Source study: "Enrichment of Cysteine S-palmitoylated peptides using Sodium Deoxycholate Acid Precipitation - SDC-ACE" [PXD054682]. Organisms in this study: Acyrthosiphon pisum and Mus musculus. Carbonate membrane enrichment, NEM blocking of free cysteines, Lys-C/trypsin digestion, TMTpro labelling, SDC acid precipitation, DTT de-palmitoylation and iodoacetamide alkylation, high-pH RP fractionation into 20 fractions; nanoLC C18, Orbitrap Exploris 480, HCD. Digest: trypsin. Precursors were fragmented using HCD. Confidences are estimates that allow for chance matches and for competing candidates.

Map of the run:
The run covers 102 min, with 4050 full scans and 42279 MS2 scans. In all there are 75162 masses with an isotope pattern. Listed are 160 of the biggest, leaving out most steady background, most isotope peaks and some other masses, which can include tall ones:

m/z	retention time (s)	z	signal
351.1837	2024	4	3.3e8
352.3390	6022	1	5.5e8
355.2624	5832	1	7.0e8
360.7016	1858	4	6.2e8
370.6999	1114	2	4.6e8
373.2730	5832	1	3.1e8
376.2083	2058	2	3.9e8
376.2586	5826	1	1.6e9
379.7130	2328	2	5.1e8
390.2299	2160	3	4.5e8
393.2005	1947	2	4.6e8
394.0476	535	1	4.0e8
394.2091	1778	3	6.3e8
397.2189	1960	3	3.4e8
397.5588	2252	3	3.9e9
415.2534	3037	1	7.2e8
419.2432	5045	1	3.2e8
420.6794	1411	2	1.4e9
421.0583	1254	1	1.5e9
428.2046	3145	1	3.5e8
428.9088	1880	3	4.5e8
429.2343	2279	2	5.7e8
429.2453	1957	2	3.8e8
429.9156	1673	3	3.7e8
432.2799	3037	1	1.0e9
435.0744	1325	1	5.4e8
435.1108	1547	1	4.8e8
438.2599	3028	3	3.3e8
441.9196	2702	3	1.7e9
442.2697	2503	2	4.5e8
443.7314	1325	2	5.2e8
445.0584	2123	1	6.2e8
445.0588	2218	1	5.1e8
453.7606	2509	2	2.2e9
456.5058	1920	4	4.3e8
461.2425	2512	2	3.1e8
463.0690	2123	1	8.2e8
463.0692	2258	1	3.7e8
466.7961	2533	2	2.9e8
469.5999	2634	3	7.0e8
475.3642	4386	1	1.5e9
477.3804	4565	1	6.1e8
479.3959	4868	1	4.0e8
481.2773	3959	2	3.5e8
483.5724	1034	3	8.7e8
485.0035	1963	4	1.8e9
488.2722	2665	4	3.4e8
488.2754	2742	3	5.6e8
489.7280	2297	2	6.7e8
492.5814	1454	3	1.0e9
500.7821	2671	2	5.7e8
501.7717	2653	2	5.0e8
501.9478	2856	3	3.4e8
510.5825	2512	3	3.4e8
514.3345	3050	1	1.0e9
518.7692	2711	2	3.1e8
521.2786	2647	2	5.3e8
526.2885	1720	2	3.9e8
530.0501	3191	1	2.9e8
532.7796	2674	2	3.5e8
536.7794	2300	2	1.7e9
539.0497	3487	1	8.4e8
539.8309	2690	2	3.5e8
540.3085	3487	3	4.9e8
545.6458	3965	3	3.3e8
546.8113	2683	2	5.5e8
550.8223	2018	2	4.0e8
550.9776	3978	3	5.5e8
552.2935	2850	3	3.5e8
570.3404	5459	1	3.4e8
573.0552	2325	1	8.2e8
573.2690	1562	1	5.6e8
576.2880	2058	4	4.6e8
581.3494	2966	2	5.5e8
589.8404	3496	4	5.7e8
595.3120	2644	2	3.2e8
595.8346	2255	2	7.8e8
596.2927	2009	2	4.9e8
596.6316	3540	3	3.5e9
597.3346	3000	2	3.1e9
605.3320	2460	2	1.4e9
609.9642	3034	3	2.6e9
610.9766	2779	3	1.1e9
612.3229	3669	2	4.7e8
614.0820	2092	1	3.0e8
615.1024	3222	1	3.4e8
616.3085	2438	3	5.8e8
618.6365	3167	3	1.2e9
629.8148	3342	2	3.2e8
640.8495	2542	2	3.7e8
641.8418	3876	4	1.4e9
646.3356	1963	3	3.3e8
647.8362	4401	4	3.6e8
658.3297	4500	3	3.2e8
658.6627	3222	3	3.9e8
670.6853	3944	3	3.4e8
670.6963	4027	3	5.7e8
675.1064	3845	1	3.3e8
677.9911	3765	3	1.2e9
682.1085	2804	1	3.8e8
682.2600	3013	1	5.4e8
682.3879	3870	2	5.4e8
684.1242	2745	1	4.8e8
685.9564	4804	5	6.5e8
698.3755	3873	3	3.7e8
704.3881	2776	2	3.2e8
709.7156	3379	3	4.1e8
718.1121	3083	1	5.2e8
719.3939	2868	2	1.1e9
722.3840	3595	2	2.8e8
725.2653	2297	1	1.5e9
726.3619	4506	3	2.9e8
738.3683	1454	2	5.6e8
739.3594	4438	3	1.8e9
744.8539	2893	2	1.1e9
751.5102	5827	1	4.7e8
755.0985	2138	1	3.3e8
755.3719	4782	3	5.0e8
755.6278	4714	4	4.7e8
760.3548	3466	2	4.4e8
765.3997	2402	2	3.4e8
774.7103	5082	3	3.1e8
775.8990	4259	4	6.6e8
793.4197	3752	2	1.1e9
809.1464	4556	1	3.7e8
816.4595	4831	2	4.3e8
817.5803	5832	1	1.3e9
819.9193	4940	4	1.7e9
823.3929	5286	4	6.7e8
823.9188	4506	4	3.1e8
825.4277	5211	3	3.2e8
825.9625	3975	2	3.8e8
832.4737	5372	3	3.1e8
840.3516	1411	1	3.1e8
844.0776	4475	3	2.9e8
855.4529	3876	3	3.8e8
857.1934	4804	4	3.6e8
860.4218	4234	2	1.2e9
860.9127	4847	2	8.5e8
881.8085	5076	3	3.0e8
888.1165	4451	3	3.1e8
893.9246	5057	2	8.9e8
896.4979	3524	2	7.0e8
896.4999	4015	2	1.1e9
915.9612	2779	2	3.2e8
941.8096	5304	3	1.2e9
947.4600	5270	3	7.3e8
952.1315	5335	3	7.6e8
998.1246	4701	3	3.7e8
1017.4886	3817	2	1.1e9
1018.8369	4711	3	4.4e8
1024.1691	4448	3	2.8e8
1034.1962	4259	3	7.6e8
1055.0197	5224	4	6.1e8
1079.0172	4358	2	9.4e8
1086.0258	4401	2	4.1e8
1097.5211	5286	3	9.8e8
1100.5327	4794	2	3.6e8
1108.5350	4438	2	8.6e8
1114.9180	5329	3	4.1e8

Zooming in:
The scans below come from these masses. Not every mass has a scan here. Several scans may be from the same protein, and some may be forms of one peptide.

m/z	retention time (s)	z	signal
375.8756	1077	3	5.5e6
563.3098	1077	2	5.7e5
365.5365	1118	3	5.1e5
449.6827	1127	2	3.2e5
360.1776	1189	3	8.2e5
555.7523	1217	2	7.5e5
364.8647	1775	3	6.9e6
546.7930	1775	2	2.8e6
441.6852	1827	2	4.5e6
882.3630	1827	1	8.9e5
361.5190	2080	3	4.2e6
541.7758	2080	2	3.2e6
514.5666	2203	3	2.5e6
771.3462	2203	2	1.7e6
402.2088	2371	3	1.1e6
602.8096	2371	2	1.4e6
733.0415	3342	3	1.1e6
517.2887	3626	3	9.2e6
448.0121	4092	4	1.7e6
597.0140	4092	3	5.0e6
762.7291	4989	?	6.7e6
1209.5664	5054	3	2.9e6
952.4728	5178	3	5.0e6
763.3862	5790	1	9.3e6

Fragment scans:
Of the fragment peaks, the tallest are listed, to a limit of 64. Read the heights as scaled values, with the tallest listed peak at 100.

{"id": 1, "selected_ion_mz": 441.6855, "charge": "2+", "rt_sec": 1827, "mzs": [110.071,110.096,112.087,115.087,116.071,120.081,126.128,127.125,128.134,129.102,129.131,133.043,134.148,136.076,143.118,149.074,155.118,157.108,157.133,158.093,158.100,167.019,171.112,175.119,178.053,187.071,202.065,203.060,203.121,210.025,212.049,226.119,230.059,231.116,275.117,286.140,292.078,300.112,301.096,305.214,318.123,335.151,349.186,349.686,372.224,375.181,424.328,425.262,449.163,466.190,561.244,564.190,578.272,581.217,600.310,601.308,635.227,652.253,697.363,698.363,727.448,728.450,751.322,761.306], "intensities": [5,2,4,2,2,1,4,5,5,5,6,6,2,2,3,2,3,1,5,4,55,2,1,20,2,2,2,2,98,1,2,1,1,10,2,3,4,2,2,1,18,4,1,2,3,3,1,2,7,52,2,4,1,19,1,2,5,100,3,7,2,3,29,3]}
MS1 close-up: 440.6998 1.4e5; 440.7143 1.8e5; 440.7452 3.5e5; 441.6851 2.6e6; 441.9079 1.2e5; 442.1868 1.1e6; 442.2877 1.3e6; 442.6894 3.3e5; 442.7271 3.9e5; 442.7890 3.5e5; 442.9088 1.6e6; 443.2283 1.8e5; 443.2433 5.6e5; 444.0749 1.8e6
First choice: MVADMC[+57.0215]R (firm, 99%)
From: Proteasome activator complex subunit 4 (Psme4, Q5SSW2)
Peak labels: immonium R-NH3 112.087 | immonium C(cam) 133.043 | internal VA-CO 143.118 | y1-H2O 157.108 | y1-NH3 158.093 | internal VA 171.112 | y1 175.119 | internal AD 187.071 | a2 203.121 | b2 231.116 | internal VAD 286.140 | internal MC[+57.0215] 292.078 | y2-NH3 318.123 | y2 335.151 | y3-NH3 449.163 | y3 466.190 | y4-NH3 564.190 | y4 581.217 | y5-NH3 635.227 | y5 652.253 | y6 751.322

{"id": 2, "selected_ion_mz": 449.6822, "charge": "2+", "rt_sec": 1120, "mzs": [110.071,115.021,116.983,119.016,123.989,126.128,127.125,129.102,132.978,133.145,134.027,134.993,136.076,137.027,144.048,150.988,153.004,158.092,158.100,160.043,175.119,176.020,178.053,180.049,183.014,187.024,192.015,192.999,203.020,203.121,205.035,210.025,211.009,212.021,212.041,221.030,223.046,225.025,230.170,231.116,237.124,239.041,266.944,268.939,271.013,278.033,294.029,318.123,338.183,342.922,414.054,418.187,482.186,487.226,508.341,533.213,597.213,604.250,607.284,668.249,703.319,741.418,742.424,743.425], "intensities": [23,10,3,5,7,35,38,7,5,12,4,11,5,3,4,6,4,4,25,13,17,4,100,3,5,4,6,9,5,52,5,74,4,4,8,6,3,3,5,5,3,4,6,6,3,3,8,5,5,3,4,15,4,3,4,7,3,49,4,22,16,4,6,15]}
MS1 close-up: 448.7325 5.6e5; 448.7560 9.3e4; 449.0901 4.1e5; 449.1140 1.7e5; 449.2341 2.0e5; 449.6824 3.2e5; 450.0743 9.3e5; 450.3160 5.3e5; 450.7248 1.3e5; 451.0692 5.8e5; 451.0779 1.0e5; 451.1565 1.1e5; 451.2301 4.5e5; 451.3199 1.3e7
Against scan 1, the neutral mass is about 15.99 Da heavier. Shared peaks include scan 1's b2 and y1. Shifted by that mass: scan 1's y3 to 482.186, y4 to 597.213, y5 to 668.249.
First choice: MVADM[+15.9949]C[+57.0215]R (good, 90%)
From: Proteasome activator complex subunit 4 (Psme4, Q5SSW2)
Peak labels: y1-NH3 158.092 | y1 175.119 | a2 203.121 | b2 231.116 | y2-NH3 318.123 | y3-CH4SO 418.187 | y3 482.186 | y4-CH4SO 533.213 | y4 597.213 | y5-CH4SO 604.250 | y5 668.249 | y6-CH4SO 703.319

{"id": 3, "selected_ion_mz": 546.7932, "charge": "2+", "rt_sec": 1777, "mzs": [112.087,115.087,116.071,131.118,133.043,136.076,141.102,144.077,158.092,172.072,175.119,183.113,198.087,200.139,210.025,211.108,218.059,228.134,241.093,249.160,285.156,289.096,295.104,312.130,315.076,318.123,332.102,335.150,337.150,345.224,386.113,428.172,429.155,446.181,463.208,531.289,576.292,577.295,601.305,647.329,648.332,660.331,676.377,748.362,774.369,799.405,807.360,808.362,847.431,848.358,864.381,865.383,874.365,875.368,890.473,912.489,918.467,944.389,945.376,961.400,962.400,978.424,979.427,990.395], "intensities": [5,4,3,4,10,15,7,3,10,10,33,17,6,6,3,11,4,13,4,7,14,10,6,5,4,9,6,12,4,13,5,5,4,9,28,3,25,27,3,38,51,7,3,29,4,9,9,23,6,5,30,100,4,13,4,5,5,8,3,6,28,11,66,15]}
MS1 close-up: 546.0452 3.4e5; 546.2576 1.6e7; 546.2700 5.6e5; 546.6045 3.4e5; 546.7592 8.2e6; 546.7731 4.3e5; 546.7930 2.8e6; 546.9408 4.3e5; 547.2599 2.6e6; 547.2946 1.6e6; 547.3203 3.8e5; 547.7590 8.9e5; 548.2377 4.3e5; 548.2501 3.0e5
First choice: YLREADVAR (firm, 99%)
From: Protein THEM6 (Them6, Q80ZW2)
Peak labels: immonium R-NH3 112.087 | immonium Y 136.076 | y1-NH3 158.092 | y1 175.119 | a2 249.160 | y3 345.224 | y5 531.289 | y6 660.331 | b6 748.362 | y7-NH3 799.405 | b7 847.431 | a8 890.473 | y8-NH3 912.489 | b8 918.467

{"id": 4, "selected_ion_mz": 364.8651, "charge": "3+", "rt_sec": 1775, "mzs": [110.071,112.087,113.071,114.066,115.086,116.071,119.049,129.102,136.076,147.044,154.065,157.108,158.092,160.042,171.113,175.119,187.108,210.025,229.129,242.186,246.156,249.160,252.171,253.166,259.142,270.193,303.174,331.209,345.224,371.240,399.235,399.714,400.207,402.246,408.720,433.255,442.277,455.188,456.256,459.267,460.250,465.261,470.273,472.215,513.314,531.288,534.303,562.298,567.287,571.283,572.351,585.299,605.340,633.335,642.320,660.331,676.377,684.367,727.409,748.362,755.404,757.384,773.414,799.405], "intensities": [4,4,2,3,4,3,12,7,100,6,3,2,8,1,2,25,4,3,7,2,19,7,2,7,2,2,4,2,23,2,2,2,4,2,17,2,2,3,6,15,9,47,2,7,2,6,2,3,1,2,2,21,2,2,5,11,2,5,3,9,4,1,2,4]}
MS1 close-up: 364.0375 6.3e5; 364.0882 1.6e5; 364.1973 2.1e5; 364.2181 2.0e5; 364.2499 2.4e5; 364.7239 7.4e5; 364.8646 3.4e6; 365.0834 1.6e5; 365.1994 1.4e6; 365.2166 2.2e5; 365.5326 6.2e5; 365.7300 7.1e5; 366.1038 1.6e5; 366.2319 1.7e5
Same neutral mass as scan 3, in a different charge state and at about the same time. Shared peaks include scan 3's b6, y1, y3, y5 and y6.
First choice: YLREADVAR (firm, 99%)
From: Protein THEM6 (Them6, Q80ZW2)
Peak labels: immonium R-NH3 112.087 | immonium Y 136.076 | y1-H2O 157.108 | y1-NH3 158.092 | internal VA 171.113 | y1 175.119 | y2-NH3 229.129 | y2 246.156 | a2 249.160 | b2-H2O 259.142 | internal LR 270.193 | y3 345.224 | internal LRE 399.235 | y7-H2O^2 399.714 | y7-NH3^2 400.207 | y7^2 408.720 | b3 433.255 | y8-H2O^2 456.256 | y4 460.250 | y8^2 465.261 | internal LREA 470.273 | internal READ 472.215 | y5 531.288 | a4 534.303 | b4 562.298 | a5 605.340 | b5 633.335 | y6-H2O 642.320 | y6 660.331 | b6 748.362 | y7-NH3 799.405

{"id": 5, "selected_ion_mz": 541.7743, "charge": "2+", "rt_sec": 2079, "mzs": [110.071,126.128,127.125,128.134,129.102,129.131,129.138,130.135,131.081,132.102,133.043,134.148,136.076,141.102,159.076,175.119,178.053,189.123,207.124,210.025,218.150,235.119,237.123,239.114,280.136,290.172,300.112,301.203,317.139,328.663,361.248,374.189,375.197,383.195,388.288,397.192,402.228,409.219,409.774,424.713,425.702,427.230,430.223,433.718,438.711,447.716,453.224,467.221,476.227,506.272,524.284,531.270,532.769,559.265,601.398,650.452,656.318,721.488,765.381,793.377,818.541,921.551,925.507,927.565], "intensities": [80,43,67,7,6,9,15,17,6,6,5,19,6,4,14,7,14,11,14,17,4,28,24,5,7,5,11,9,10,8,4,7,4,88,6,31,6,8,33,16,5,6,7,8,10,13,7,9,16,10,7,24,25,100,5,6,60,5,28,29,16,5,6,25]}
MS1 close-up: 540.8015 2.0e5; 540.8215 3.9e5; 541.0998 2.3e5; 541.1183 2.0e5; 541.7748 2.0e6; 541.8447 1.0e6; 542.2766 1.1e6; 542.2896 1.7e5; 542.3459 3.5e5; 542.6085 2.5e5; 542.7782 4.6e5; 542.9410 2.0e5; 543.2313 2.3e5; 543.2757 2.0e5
First choice: C[+57.0215]RIEPHTGL (firm, 99%)
From: Desmoplakin (Dsp, E9Q557)
Peak labels: immonium H 110.071 | internal TG-CO 131.081 | y1 132.102 | a1 133.043 | internal TG 159.076 | y2 189.123 | internal PH-CO 207.124 | internal PH 235.119 | internal HT 239.114 | b4^2 280.136 | y3 290.172 | b2-NH3 300.112 | b2 317.139 | b5^2 328.663 | b6^2 397.192 | a3 402.228 | y4-H2O 409.219 | y4 427.230 | b3 430.223 | b7-H2O^2 438.711 | b7^2 447.716 | b8-H2O^2 467.221 | b8^2 476.227 | y5-H2O 506.272 | y5 524.284 | a4 531.270 | parent-H2O^2 532.769 | b4 559.265 | b5 656.318 | a6 765.381 | b6 793.377

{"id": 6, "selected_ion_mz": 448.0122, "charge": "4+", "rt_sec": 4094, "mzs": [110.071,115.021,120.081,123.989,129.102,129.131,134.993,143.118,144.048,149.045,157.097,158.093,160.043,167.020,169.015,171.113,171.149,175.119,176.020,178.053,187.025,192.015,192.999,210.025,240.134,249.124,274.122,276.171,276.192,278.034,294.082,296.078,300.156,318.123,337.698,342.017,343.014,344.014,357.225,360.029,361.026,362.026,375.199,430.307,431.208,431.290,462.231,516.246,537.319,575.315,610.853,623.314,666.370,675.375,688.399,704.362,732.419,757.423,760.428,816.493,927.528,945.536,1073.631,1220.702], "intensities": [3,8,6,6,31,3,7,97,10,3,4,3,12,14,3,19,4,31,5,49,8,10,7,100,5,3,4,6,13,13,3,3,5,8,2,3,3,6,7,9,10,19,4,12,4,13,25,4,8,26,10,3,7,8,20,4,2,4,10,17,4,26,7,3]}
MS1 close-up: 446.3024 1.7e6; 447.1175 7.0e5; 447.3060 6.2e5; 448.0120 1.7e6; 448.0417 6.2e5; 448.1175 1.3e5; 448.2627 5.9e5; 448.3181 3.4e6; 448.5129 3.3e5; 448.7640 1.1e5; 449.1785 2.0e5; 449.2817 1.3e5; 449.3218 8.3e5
First choice: GLVGIEFKEKLLSAER (firm, 99%)
From: Desmoplakin (Dsp, E9Q557)
Peak labels: immonium F 120.081 | internal VG-CO 129.102 | a2 143.118 | internal VG 157.097 | y1-NH3 158.093 | b2 171.113 | y1 175.119 | internal FK 276.171 | internal GIE 300.156 | y3 375.199 | y4 462.231 | y9^2 537.319 | y5 575.315 | y10^2 610.853 | y11-H2O^2 666.370 | y11^2 675.375 | y6 688.399 | y13^2 760.428 | y7 816.493 | y8-H2O 927.528 | y8 945.536 | y9 1073.631 | y10 1220.702

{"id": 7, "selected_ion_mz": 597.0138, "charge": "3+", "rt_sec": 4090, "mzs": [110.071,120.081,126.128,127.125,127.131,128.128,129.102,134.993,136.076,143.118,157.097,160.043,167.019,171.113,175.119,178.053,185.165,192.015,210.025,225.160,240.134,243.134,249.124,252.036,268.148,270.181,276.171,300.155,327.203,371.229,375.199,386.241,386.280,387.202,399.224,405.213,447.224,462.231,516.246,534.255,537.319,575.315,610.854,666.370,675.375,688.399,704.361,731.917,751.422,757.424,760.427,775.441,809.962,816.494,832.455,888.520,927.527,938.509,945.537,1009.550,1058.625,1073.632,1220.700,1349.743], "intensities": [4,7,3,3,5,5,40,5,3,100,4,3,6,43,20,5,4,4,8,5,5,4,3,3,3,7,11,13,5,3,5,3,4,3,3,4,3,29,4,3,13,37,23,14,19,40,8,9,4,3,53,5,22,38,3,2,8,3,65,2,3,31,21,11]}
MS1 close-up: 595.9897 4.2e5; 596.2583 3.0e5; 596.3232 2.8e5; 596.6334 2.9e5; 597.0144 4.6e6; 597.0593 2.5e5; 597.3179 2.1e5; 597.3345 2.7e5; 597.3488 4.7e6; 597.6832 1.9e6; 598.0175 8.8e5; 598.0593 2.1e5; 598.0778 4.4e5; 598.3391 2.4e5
Same neutral mass as scan 6, in a different charge state and at about the same time. Shared peaks include that scan's y7, y8, y9, y9^2, y10, y10^2, y11^2 and y13^2.
First choice: GLVGIEFKEKLLSAER (firm, 99%)
From: Desmoplakin (Dsp, E9Q557)
Peak labels: immonium F 120.081 | internal VG-CO 129.102 | a2 143.118 | internal VG 157.097 | b2 171.113 | y1 175.119 | internal IE 243.134 | b3 270.181 | internal FK 276.171 | internal GIE 300.155 | b4 327.203 | internal EKL 371.229 | y3 375.199 | internal KEK 386.241 | internal EFK-H2O 387.202 | internal VGIE 399.224 | internal EFK 405.213 | internal GIEF 447.224 | y4 462.231 | internal EFKE 534.255 | y9^2 537.319 | y5 575.315 | y10^2 610.854 | y11-H2O^2 666.370 | y11^2 675.375 | y6 688.399 | y12^2 731.917 | y13-H2O^2 751.422 | y13^2 760.427 | y14^2 809.962 | y7 816.494 | y8-H2O 927.527 | y8 945.537 | y9 1073.632 | y10 1220.700 | y11 1349.743

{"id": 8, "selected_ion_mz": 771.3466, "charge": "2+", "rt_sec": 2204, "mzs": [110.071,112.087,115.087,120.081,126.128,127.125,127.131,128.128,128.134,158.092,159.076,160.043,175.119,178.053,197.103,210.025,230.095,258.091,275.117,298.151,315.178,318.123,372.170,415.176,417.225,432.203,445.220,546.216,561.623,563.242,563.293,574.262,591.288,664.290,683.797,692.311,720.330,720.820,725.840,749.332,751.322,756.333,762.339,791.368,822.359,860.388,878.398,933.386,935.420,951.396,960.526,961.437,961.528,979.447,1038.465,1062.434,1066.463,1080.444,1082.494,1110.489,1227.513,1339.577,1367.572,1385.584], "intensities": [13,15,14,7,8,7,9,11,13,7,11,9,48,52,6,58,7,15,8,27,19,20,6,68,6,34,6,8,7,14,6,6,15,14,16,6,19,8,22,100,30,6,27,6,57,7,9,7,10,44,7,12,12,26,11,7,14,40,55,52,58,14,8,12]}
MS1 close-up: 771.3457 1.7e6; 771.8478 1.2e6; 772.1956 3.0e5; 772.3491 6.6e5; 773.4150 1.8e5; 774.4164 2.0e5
First choice: TGRFEEASTMPC[+57.0215]R (firm, 99%)
From: Transducin beta-like protein 2 (Tbl2, Q9R099)
Peak labels: immonium R-NH3 112.087 | immonium F 120.081 | y1-NH3 158.092 | b2 159.076 | y1 175.119 | internal PC[+57.0215]-CO 230.095 | internal PC[+57.0215] 258.091 | b3-NH3 298.151 | b3 315.178 | y2-NH3 318.123 | y3-NH3 415.176 | y3 432.203 | b4-NH3 445.220 | y4-NH3 546.216 | y4 563.242 | a5 563.293 | b5-NH3 574.262 | b5 591.288 | y5 664.290 | y11-NH3^2 683.797 | y11^2 692.311 | b6 720.330 | y12^2 720.820 | y6 751.322 | parent-H2O^2 762.339 | b7 791.368 | y7 822.359 | b8-H2O 860.388 | b8 878.398 | y8-H2O 933.386 | y8 951.396 | b9-H2O 961.437 | b9 979.447 | y9-H2O 1062.434 | y9 1080.444 | a10 1082.494 | b10 1110.489 | y10 1227.513 | a12 1339.577 | b12 1367.572

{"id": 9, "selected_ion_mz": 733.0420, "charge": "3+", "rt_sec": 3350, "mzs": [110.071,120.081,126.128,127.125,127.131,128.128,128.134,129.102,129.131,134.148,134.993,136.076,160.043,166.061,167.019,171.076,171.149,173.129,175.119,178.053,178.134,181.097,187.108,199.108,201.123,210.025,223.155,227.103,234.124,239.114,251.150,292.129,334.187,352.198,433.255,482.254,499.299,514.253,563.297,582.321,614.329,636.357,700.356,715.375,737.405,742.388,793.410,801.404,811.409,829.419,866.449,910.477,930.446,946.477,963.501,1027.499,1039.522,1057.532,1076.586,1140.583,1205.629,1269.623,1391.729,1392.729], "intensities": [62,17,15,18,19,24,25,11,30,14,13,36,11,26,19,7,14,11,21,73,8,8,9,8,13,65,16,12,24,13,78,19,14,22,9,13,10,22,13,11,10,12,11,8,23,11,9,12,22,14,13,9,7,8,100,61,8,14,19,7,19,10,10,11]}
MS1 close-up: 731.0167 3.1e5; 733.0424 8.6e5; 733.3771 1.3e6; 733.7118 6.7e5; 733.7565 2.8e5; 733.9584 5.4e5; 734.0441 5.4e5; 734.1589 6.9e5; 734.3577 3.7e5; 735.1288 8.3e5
First choice: LHTVYQSVELPETHQM[+15.9949]LR (firm, 99%)
From: Short-chain specific acyl-CoA dehydrogenase, mitochondrial (Acads, Q07417)
Peak labels: immonium H 110.071 | immonium Y 136.076 | y1 175.119 | a2 223.155 | b2 251.150 | b3-H2O 334.187 | b3 352.198 | b4-H2O 433.255 | y8-CH4SO^2 482.254 | y4-CH4SO 499.299 | y8^2 514.253 | y4 563.297 | b5 614.329 | y5-CH4SO 636.357 | y5 700.356 | y6-CH4SO 737.405 | b6 742.388 | y6 801.404 | b7-H2O 811.409 | b7 829.419 | y7-CH4SO 866.449 | b8-H2O 910.477 | y7 930.446 | y8-CH4SO 963.501 | y8 1027.499 | b9-H2O 1039.522 | b9 1057.532 | y9-CH4SO 1076.586 | y9 1140.583 | y10-CH4SO 1205.629 | y10 1269.623 | y12-CH4SO 1391.729 | y12-CH4SO 13C 1392.729

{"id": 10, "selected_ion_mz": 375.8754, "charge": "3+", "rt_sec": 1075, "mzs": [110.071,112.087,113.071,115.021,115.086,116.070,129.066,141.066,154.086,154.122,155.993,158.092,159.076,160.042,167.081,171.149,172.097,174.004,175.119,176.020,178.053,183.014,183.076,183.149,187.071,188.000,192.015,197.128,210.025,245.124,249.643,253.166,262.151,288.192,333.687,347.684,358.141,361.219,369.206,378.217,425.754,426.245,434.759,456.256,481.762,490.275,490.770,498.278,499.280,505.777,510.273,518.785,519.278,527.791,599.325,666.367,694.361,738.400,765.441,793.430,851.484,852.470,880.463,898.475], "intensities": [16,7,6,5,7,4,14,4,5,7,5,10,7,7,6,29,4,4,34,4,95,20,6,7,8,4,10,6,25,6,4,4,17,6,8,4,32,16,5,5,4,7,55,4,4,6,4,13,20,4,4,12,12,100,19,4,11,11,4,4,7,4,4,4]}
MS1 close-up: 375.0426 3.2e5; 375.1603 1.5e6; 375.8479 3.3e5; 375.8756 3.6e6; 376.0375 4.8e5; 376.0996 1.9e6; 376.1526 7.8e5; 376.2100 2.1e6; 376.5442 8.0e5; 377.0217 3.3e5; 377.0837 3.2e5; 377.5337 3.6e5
First choice: AGELRTHVSR (firm, 99%)
From: Collagen alpha-1(IV) chain (Col4a1, P02463)
Peak labels: immonium H 110.071 | immonium R-NH3 112.087 | b2 129.066 | y1-NH3 158.092 | internal GE-CO 159.076 | y1 175.119 | internal GE 187.071 | y2-NH3 245.124 | y4^2 249.643 | y2 262.151 | y3 361.219 | y6^2 378.217 | y7-H2O^2 425.754 | y7-NH3^2 426.245 | y7^2 434.759 | internal GELR 456.256 | y8-H2O^2 490.275 | y8-NH3^2 490.770 | y4 498.278 | y8^2 499.280 | y9-H2O^2 518.785 | y9-NH3^2 519.278 | y9^2 527.791 | y5 599.325 | y6-NH3 738.400 | y7-NH3 851.484

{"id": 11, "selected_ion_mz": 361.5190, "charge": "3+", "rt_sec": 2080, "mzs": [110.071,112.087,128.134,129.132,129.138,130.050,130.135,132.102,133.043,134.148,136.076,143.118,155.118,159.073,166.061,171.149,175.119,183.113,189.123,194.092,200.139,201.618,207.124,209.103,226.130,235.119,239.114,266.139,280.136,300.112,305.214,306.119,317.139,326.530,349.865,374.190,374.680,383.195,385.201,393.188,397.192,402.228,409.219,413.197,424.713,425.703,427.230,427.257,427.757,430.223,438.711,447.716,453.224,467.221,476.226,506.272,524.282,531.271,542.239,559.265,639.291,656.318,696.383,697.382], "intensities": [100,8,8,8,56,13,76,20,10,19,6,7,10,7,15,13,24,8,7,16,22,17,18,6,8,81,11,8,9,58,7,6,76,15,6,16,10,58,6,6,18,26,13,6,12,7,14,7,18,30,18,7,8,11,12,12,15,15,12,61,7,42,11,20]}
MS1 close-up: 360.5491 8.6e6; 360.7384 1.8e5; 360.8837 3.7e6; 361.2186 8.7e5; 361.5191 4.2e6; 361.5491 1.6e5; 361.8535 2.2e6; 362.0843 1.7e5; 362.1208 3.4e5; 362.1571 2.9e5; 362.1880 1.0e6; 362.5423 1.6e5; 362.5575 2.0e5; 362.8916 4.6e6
The same neutral mass as scan 5, at another charge and at about the same time. Shared peaks include that scan's b5, b6^2, b7^2, b8^2, y1, y2, y4 and y5.
First choice: C[+57.0215]RIEPHTGL (firm, 99%)
From: Desmoplakin (Dsp, E9Q557)
Peak labels: immonium H 110.071 | immonium R-NH3 112.087 | y1 132.102 | a1 133.043 | b2^2 159.073 | y2 189.123 | internal PH-CO 207.124 | internal PH 235.119 | internal HT 239.114 | b4^2 280.136 | b2-NH3 300.112 | b2 317.139 | internal PHTG 393.188 | b6^2 397.192 | a3 402.228 | y4-H2O 409.219 | b3-NH3 413.197 | y4 427.230 | b3 430.223 | b7-H2O^2 438.711 | b7^2 447.716 | b8-H2O^2 467.221 | b8^2 476.226 | y5-H2O 506.272 | y5 524.282 | a4 531.271 | b4-NH3 542.239 | b4 559.265 | b5-NH3 639.291 | b5 656.318

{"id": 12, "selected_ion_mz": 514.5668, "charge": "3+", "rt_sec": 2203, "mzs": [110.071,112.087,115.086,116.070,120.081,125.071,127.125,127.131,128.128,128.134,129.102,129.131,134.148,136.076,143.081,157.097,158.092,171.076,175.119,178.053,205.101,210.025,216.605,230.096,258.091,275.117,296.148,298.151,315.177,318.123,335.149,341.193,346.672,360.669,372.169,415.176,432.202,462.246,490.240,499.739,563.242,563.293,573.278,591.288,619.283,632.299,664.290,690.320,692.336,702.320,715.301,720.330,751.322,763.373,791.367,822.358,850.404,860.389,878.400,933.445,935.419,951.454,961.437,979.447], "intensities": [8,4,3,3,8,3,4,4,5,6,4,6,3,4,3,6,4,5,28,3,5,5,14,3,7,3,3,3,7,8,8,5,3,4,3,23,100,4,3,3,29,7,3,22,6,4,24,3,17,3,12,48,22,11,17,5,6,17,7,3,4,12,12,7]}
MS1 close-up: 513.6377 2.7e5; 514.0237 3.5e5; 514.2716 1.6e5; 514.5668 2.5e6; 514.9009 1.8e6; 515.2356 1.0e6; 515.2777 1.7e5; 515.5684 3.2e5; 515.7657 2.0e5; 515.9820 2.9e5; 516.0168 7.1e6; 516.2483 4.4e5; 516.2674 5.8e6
The same neutral mass as scan 8, at another charge and at about the same time. The peaks in common include that scan's b8, b9, y1, y3, y4, y5, y6 and y7.
First choice: TGRFEEASTMPC[+57.0215]R (firm, 99%)
From: Transducin beta-like protein 2 (Tbl2, Q9R099)
Peak labels: immonium R-NH3 112.087 | immonium F 120.081 | b3^2 158.092 | y1 175.119 | y3^2 216.605 | internal PC[+57.0215]-CO 230.096 | internal PC[+57.0215] 258.091 | b5^2 296.148 | b3-NH3 298.151 | b3 315.177 | y2-NH3 318.123 | y2 335.149 | b6^2 360.669 | y3-NH3 415.176 | y3 432.202 | b4 462.246 | internal GRFE 490.240 | y4 563.242 | a5 563.293 | b5-H2O 573.278 | b5 591.288 | y5 664.290 | a6 692.336 | b6-H2O 702.320 | b6 720.330 | y6 751.322 | a7 763.373 | b7 791.367 | y7 822.358 | a8 850.404 | b8-H2O 860.389 | b8 878.400 | a9 951.454 | b9-H2O 961.437 | b9 979.447

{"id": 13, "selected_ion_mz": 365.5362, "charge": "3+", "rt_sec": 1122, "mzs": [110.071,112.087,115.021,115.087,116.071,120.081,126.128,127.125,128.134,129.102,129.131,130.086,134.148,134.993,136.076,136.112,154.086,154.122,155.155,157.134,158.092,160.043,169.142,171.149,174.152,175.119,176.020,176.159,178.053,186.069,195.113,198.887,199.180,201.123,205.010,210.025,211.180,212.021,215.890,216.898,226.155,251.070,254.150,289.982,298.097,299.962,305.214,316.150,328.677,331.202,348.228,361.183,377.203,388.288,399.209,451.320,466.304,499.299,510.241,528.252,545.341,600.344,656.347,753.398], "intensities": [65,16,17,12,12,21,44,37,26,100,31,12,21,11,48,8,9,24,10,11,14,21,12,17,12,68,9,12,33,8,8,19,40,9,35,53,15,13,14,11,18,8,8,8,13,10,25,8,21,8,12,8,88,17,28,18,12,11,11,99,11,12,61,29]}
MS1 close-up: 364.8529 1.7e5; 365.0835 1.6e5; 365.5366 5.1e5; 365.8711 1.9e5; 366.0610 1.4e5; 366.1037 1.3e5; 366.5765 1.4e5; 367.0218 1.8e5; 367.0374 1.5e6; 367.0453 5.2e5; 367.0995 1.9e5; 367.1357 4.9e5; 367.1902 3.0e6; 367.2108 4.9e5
First choice: IIDPKESHR (firm, 99%)
From: Desmoplakin (Dsp, E9Q557)
Peak labels: immonium H 110.071 | immonium R-NH3 112.087 | y1-NH3 158.092 | y1 175.119 | a2 199.180 | y5^2 328.677 | y6^2 377.203 | y3 399.209 | y4-H2O 510.241 | y4 528.252 | y5 656.347 | y6 753.398

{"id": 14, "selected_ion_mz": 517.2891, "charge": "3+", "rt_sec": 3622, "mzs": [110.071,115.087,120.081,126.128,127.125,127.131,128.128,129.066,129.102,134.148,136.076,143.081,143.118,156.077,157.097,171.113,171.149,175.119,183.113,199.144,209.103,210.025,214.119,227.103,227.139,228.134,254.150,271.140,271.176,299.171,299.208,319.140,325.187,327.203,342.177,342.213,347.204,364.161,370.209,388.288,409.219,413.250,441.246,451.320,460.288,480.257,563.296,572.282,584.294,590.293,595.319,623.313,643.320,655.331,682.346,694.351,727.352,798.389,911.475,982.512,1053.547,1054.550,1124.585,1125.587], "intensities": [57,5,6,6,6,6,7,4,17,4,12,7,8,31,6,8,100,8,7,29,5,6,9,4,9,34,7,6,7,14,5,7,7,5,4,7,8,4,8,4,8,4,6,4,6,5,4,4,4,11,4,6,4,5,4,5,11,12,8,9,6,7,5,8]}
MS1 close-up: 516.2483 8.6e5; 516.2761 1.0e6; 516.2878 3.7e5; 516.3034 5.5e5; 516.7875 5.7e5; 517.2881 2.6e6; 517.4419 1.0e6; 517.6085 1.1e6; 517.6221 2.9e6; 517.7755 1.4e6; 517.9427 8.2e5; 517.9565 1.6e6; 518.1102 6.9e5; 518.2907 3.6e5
First choice: none found

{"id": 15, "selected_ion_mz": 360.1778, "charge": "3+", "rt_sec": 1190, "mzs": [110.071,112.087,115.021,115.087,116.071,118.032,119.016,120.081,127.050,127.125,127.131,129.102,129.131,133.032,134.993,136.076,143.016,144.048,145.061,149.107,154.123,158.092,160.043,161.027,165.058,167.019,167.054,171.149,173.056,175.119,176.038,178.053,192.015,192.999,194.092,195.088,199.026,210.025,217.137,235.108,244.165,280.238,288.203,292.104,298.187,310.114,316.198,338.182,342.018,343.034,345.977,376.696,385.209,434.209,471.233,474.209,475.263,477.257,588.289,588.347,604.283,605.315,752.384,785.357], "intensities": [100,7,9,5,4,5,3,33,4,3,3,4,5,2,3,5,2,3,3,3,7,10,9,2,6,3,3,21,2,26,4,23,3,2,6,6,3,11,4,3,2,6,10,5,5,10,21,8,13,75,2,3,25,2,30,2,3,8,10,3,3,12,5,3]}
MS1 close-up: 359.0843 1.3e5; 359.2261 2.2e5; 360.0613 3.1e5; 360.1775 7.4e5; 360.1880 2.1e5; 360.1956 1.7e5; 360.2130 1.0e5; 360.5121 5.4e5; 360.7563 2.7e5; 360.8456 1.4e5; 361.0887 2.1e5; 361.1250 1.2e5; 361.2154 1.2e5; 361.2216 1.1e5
First choice: HGDFQRYR (firm, 99%)
From: Signal recognition particle subunit SRP68 (Srp68, Q8BMA6)
Peak labels: immonium H 110.071 | immonium R-NH3 112.087 | immonium F 120.081 | immonium Y 136.076 | internal GD-CO 145.061 | y1-NH3 158.092 | internal GD 173.056 | y1 175.119 | b2 195.088 | b3-H2O 292.104 | b3 310.114 | y2 338.182 | y5-NH3^2 376.696 | y5^2 385.209 | y6-NH3^2 434.209 | y7^2 471.233 | y3-NH3 477.257 | y4-NH3 605.315 | y5-NH3 752.384

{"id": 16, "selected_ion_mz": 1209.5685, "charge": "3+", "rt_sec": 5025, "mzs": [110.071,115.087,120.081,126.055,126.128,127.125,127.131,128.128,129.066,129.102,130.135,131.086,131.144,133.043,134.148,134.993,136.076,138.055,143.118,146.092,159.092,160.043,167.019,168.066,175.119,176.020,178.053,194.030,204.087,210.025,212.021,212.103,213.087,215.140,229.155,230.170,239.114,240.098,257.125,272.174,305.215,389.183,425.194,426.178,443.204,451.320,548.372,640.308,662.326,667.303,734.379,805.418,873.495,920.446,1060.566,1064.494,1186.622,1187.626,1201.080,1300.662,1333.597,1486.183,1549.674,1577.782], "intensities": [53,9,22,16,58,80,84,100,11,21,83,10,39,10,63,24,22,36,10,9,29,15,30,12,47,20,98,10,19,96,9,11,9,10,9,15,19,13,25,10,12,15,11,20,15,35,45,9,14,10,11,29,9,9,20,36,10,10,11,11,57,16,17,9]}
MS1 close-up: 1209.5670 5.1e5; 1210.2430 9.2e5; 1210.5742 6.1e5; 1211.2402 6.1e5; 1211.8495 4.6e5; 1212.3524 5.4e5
First choice: QQWITPFTNGDKIGC[+57.0215]FALSEPGN[+0.9840]GSDAGAASTTAR (good, 85%)
From: Short-chain specific acyl-CoA dehydrogenase, mitochondrial (Acads, Q07417)
Peak labels: immonium F 120.081 | immonium C(cam) 133.043 | immonium W 159.092 | y1 175.119 | b2-H2O 239.114 | b2-NH3 240.098 | b2 257.125 | b3-H2O 425.194 | b3-NH3 426.178 | b3 443.204 | b5-NH3 640.308 | y15^2 667.303 | y8 734.379 | y9 805.418 | y10 920.446 | y12 1064.494 | y15 1333.597 | y17 1549.674

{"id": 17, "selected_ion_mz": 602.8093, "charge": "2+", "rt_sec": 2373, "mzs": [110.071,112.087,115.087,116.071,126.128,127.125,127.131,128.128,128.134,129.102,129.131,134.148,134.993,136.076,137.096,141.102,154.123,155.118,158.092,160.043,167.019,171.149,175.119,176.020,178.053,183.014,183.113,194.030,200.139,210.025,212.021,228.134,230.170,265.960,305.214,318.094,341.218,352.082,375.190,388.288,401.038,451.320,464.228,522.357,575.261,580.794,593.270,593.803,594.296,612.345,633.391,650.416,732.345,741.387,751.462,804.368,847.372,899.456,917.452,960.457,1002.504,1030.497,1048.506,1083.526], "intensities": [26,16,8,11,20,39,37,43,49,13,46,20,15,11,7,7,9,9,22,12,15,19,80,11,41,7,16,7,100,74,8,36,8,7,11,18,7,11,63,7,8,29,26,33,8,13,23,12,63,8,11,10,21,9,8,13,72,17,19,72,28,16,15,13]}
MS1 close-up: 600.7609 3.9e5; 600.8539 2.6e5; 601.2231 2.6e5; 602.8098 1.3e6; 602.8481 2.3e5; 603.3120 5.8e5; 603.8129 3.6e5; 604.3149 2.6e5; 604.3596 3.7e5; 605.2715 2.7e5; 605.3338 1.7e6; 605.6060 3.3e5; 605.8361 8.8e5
First choice: NLIDRETGMR (firm, 99%)
From: Desmoplakin (Dsp, E9Q557)
Peak labels: immonium R-NH3 112.087 | y1-NH3 158.092 | y1 175.119 | a2 200.139 | b2 228.134 | b3 341.218 | y6^2 375.190 | y4 464.228 | y5-H2O 575.261 | y5 593.270 | parent-H2O^2 593.803 | parent-NH3^2 594.296 | b5 612.345 | y6-NH3 732.345 | b6 741.387 | y7-NH3 847.372 | b8 899.456 | y8-NH3 960.457 | a9 1002.504 | b9 1030.497

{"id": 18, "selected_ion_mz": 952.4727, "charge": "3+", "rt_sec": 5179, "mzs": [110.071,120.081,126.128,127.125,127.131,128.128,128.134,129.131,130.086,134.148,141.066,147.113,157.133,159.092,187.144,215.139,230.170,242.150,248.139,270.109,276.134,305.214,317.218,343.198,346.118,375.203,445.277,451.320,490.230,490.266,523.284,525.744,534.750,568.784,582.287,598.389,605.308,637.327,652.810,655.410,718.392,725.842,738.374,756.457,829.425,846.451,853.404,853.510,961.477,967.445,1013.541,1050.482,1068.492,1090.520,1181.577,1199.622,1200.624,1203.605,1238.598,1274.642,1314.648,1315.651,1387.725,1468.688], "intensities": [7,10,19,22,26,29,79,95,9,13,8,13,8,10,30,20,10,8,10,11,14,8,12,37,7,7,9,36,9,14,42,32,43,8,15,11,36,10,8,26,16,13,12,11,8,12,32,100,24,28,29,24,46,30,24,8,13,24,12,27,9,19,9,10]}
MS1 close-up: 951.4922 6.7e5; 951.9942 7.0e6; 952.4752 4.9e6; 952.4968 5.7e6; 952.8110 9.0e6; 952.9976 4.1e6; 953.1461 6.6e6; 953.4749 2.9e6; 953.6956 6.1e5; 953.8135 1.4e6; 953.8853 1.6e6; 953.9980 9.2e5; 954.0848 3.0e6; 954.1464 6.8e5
First choice: no confident match

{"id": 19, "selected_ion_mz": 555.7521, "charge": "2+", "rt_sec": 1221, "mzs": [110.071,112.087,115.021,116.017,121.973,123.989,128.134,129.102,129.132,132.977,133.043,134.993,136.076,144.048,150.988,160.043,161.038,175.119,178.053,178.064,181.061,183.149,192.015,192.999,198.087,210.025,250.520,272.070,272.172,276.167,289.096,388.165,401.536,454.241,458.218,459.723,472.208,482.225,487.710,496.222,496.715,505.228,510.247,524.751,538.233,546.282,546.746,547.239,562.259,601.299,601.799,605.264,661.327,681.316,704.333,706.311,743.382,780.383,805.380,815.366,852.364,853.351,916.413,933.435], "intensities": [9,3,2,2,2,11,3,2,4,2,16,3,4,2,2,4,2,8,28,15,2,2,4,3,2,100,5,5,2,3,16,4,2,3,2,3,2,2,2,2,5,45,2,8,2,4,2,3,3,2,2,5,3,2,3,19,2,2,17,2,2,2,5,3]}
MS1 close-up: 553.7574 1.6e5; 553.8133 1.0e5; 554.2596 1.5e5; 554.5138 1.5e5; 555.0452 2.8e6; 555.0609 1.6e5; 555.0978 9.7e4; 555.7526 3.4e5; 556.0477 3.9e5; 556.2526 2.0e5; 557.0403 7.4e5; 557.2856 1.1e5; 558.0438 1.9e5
First choice: C[+57.0215]QVC[+57.0215]MRRT (tentative, 60%)
From: Collagen alpha-1(IV) chain (Col4a1, P02463), if the peptide is right
Peak labels: immonium R-NH3 112.087 | a1 133.043 | b2-NH3 272.070 | y2 276.167 | b2 289.096 | b3 388.165 | b7-NH3^2 487.710 | b7^2 496.222 | y4-NH3 546.282 | parent-H2O^2 546.746 | parent-NH3^2 547.239 | y5-NH3 706.311 | y6-NH3 805.380 | y7-NH3 933.435

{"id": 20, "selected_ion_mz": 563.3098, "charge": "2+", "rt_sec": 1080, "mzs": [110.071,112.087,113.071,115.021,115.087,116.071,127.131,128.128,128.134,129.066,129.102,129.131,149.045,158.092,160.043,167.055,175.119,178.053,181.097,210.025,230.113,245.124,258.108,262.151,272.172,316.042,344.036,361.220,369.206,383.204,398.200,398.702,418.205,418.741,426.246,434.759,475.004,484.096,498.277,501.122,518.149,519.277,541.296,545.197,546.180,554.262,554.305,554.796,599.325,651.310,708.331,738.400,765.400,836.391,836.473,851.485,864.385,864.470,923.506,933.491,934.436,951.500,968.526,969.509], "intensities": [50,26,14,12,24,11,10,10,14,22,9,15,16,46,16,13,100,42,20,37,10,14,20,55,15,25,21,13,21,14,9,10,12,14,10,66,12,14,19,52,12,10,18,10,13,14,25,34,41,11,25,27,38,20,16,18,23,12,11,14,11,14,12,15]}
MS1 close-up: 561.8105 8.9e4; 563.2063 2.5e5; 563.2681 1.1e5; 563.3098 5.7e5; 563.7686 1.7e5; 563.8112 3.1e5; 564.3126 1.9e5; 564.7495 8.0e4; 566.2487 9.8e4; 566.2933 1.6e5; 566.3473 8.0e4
The same neutral mass as scan 10, at another charge and at about the same time. Shared peaks include scan 10's b2, y1, y2, y3, y4, y5 and y7^2.
First choice: AGELRTHVSR (firm, 99%)
From: Collagen alpha-1(IV) chain (Col4a1, P02463)
Peak labels: immonium H 110.071 | immonium R-NH3 112.087 | b2 129.066 | y1-NH3 158.092 | y1 175.119 | a3 230.113 | y2-NH3 245.124 | b3 258.108 | y2 262.151 | y3 361.220 | b7^2 383.204 | y7-NH3^2 426.246 | y7^2 434.759 | y4 498.277 | y9-NH3^2 519.277 | parent-H2O^2 554.305 | parent-NH3^2 554.796 | y5 599.325 | y6-NH3 738.400 | b7 765.400 | a8 836.473 | y7-NH3 851.485 | b8 864.470 | a9 923.506 | b9-H2O 933.491 | b9 951.500

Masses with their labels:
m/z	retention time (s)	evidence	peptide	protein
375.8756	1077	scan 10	AGELRTHVSR	Col4a1
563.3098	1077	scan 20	AGELRTHVSR	Col4a1
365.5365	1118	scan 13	IIDPKESHR	Dsp
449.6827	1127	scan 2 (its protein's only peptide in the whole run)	MVADM[+15.9949]C[+57.0215]R	Psme4 (rests on one peptide)
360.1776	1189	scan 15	HGDFQRYR	Srp68
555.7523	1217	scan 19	C[+57.0215]QVC[+57.0215]MRRT (uncertain)	Col4a1, if the peptide is right
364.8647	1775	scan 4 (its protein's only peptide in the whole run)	YLREADVAR	Them6 (rests on one peptide)
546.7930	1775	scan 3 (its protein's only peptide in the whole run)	YLREADVAR	Them6 (rests on one peptide)
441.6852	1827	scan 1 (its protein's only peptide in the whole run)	MVADMC[+57.0215]R	Psme4 (rests on one peptide)
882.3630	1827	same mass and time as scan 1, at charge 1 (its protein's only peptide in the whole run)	MVADMC[+57.0215]R	Psme4 (rests on one peptide)
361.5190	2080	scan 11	C[+57.0215]RIEPHTGL	Dsp
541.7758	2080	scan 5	C[+57.0215]RIEPHTGL	Dsp
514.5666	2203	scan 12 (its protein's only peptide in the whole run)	TGRFEEASTMPC[+57.0215]R	Tbl2 (rests on one peptide)
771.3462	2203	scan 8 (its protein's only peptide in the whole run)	TGRFEEASTMPC[+57.0215]R	Tbl2 (rests on one peptide)
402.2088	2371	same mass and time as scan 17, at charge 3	NLIDRETGMR	Dsp
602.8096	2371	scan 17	NLIDRETGMR	Dsp
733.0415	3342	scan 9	LHTVYQSVELPETHQM[+15.9949]LR	Acads
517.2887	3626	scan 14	unknown	-
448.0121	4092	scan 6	GLVGIEFKEKLLSAER	Dsp
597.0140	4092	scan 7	GLVGIEFKEKLLSAER	Dsp
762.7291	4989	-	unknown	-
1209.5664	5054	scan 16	QQWITPFTNGDKIGC[+57.0215]FALSEPGN[+0.9840]GSDAGAASTTAR	Acads
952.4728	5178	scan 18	unknown	-
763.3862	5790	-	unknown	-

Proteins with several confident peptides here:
- Scans 5, 6, 7, 11, 13 and 17: 4 peptides of Desmoplakin (Dsp, E9Q557). These scans cover residues 2126-2135, 2202-2210, 2331-2346 and 2389-2397 of its 2883 residues.
- Scans 9 and 16: 2 peptides of Short-chain specific acyl-CoA dehydrogenase, mitochondrial (Acads, Q07417). These scans cover residues 25-42 and 137-171 of its 412 residues.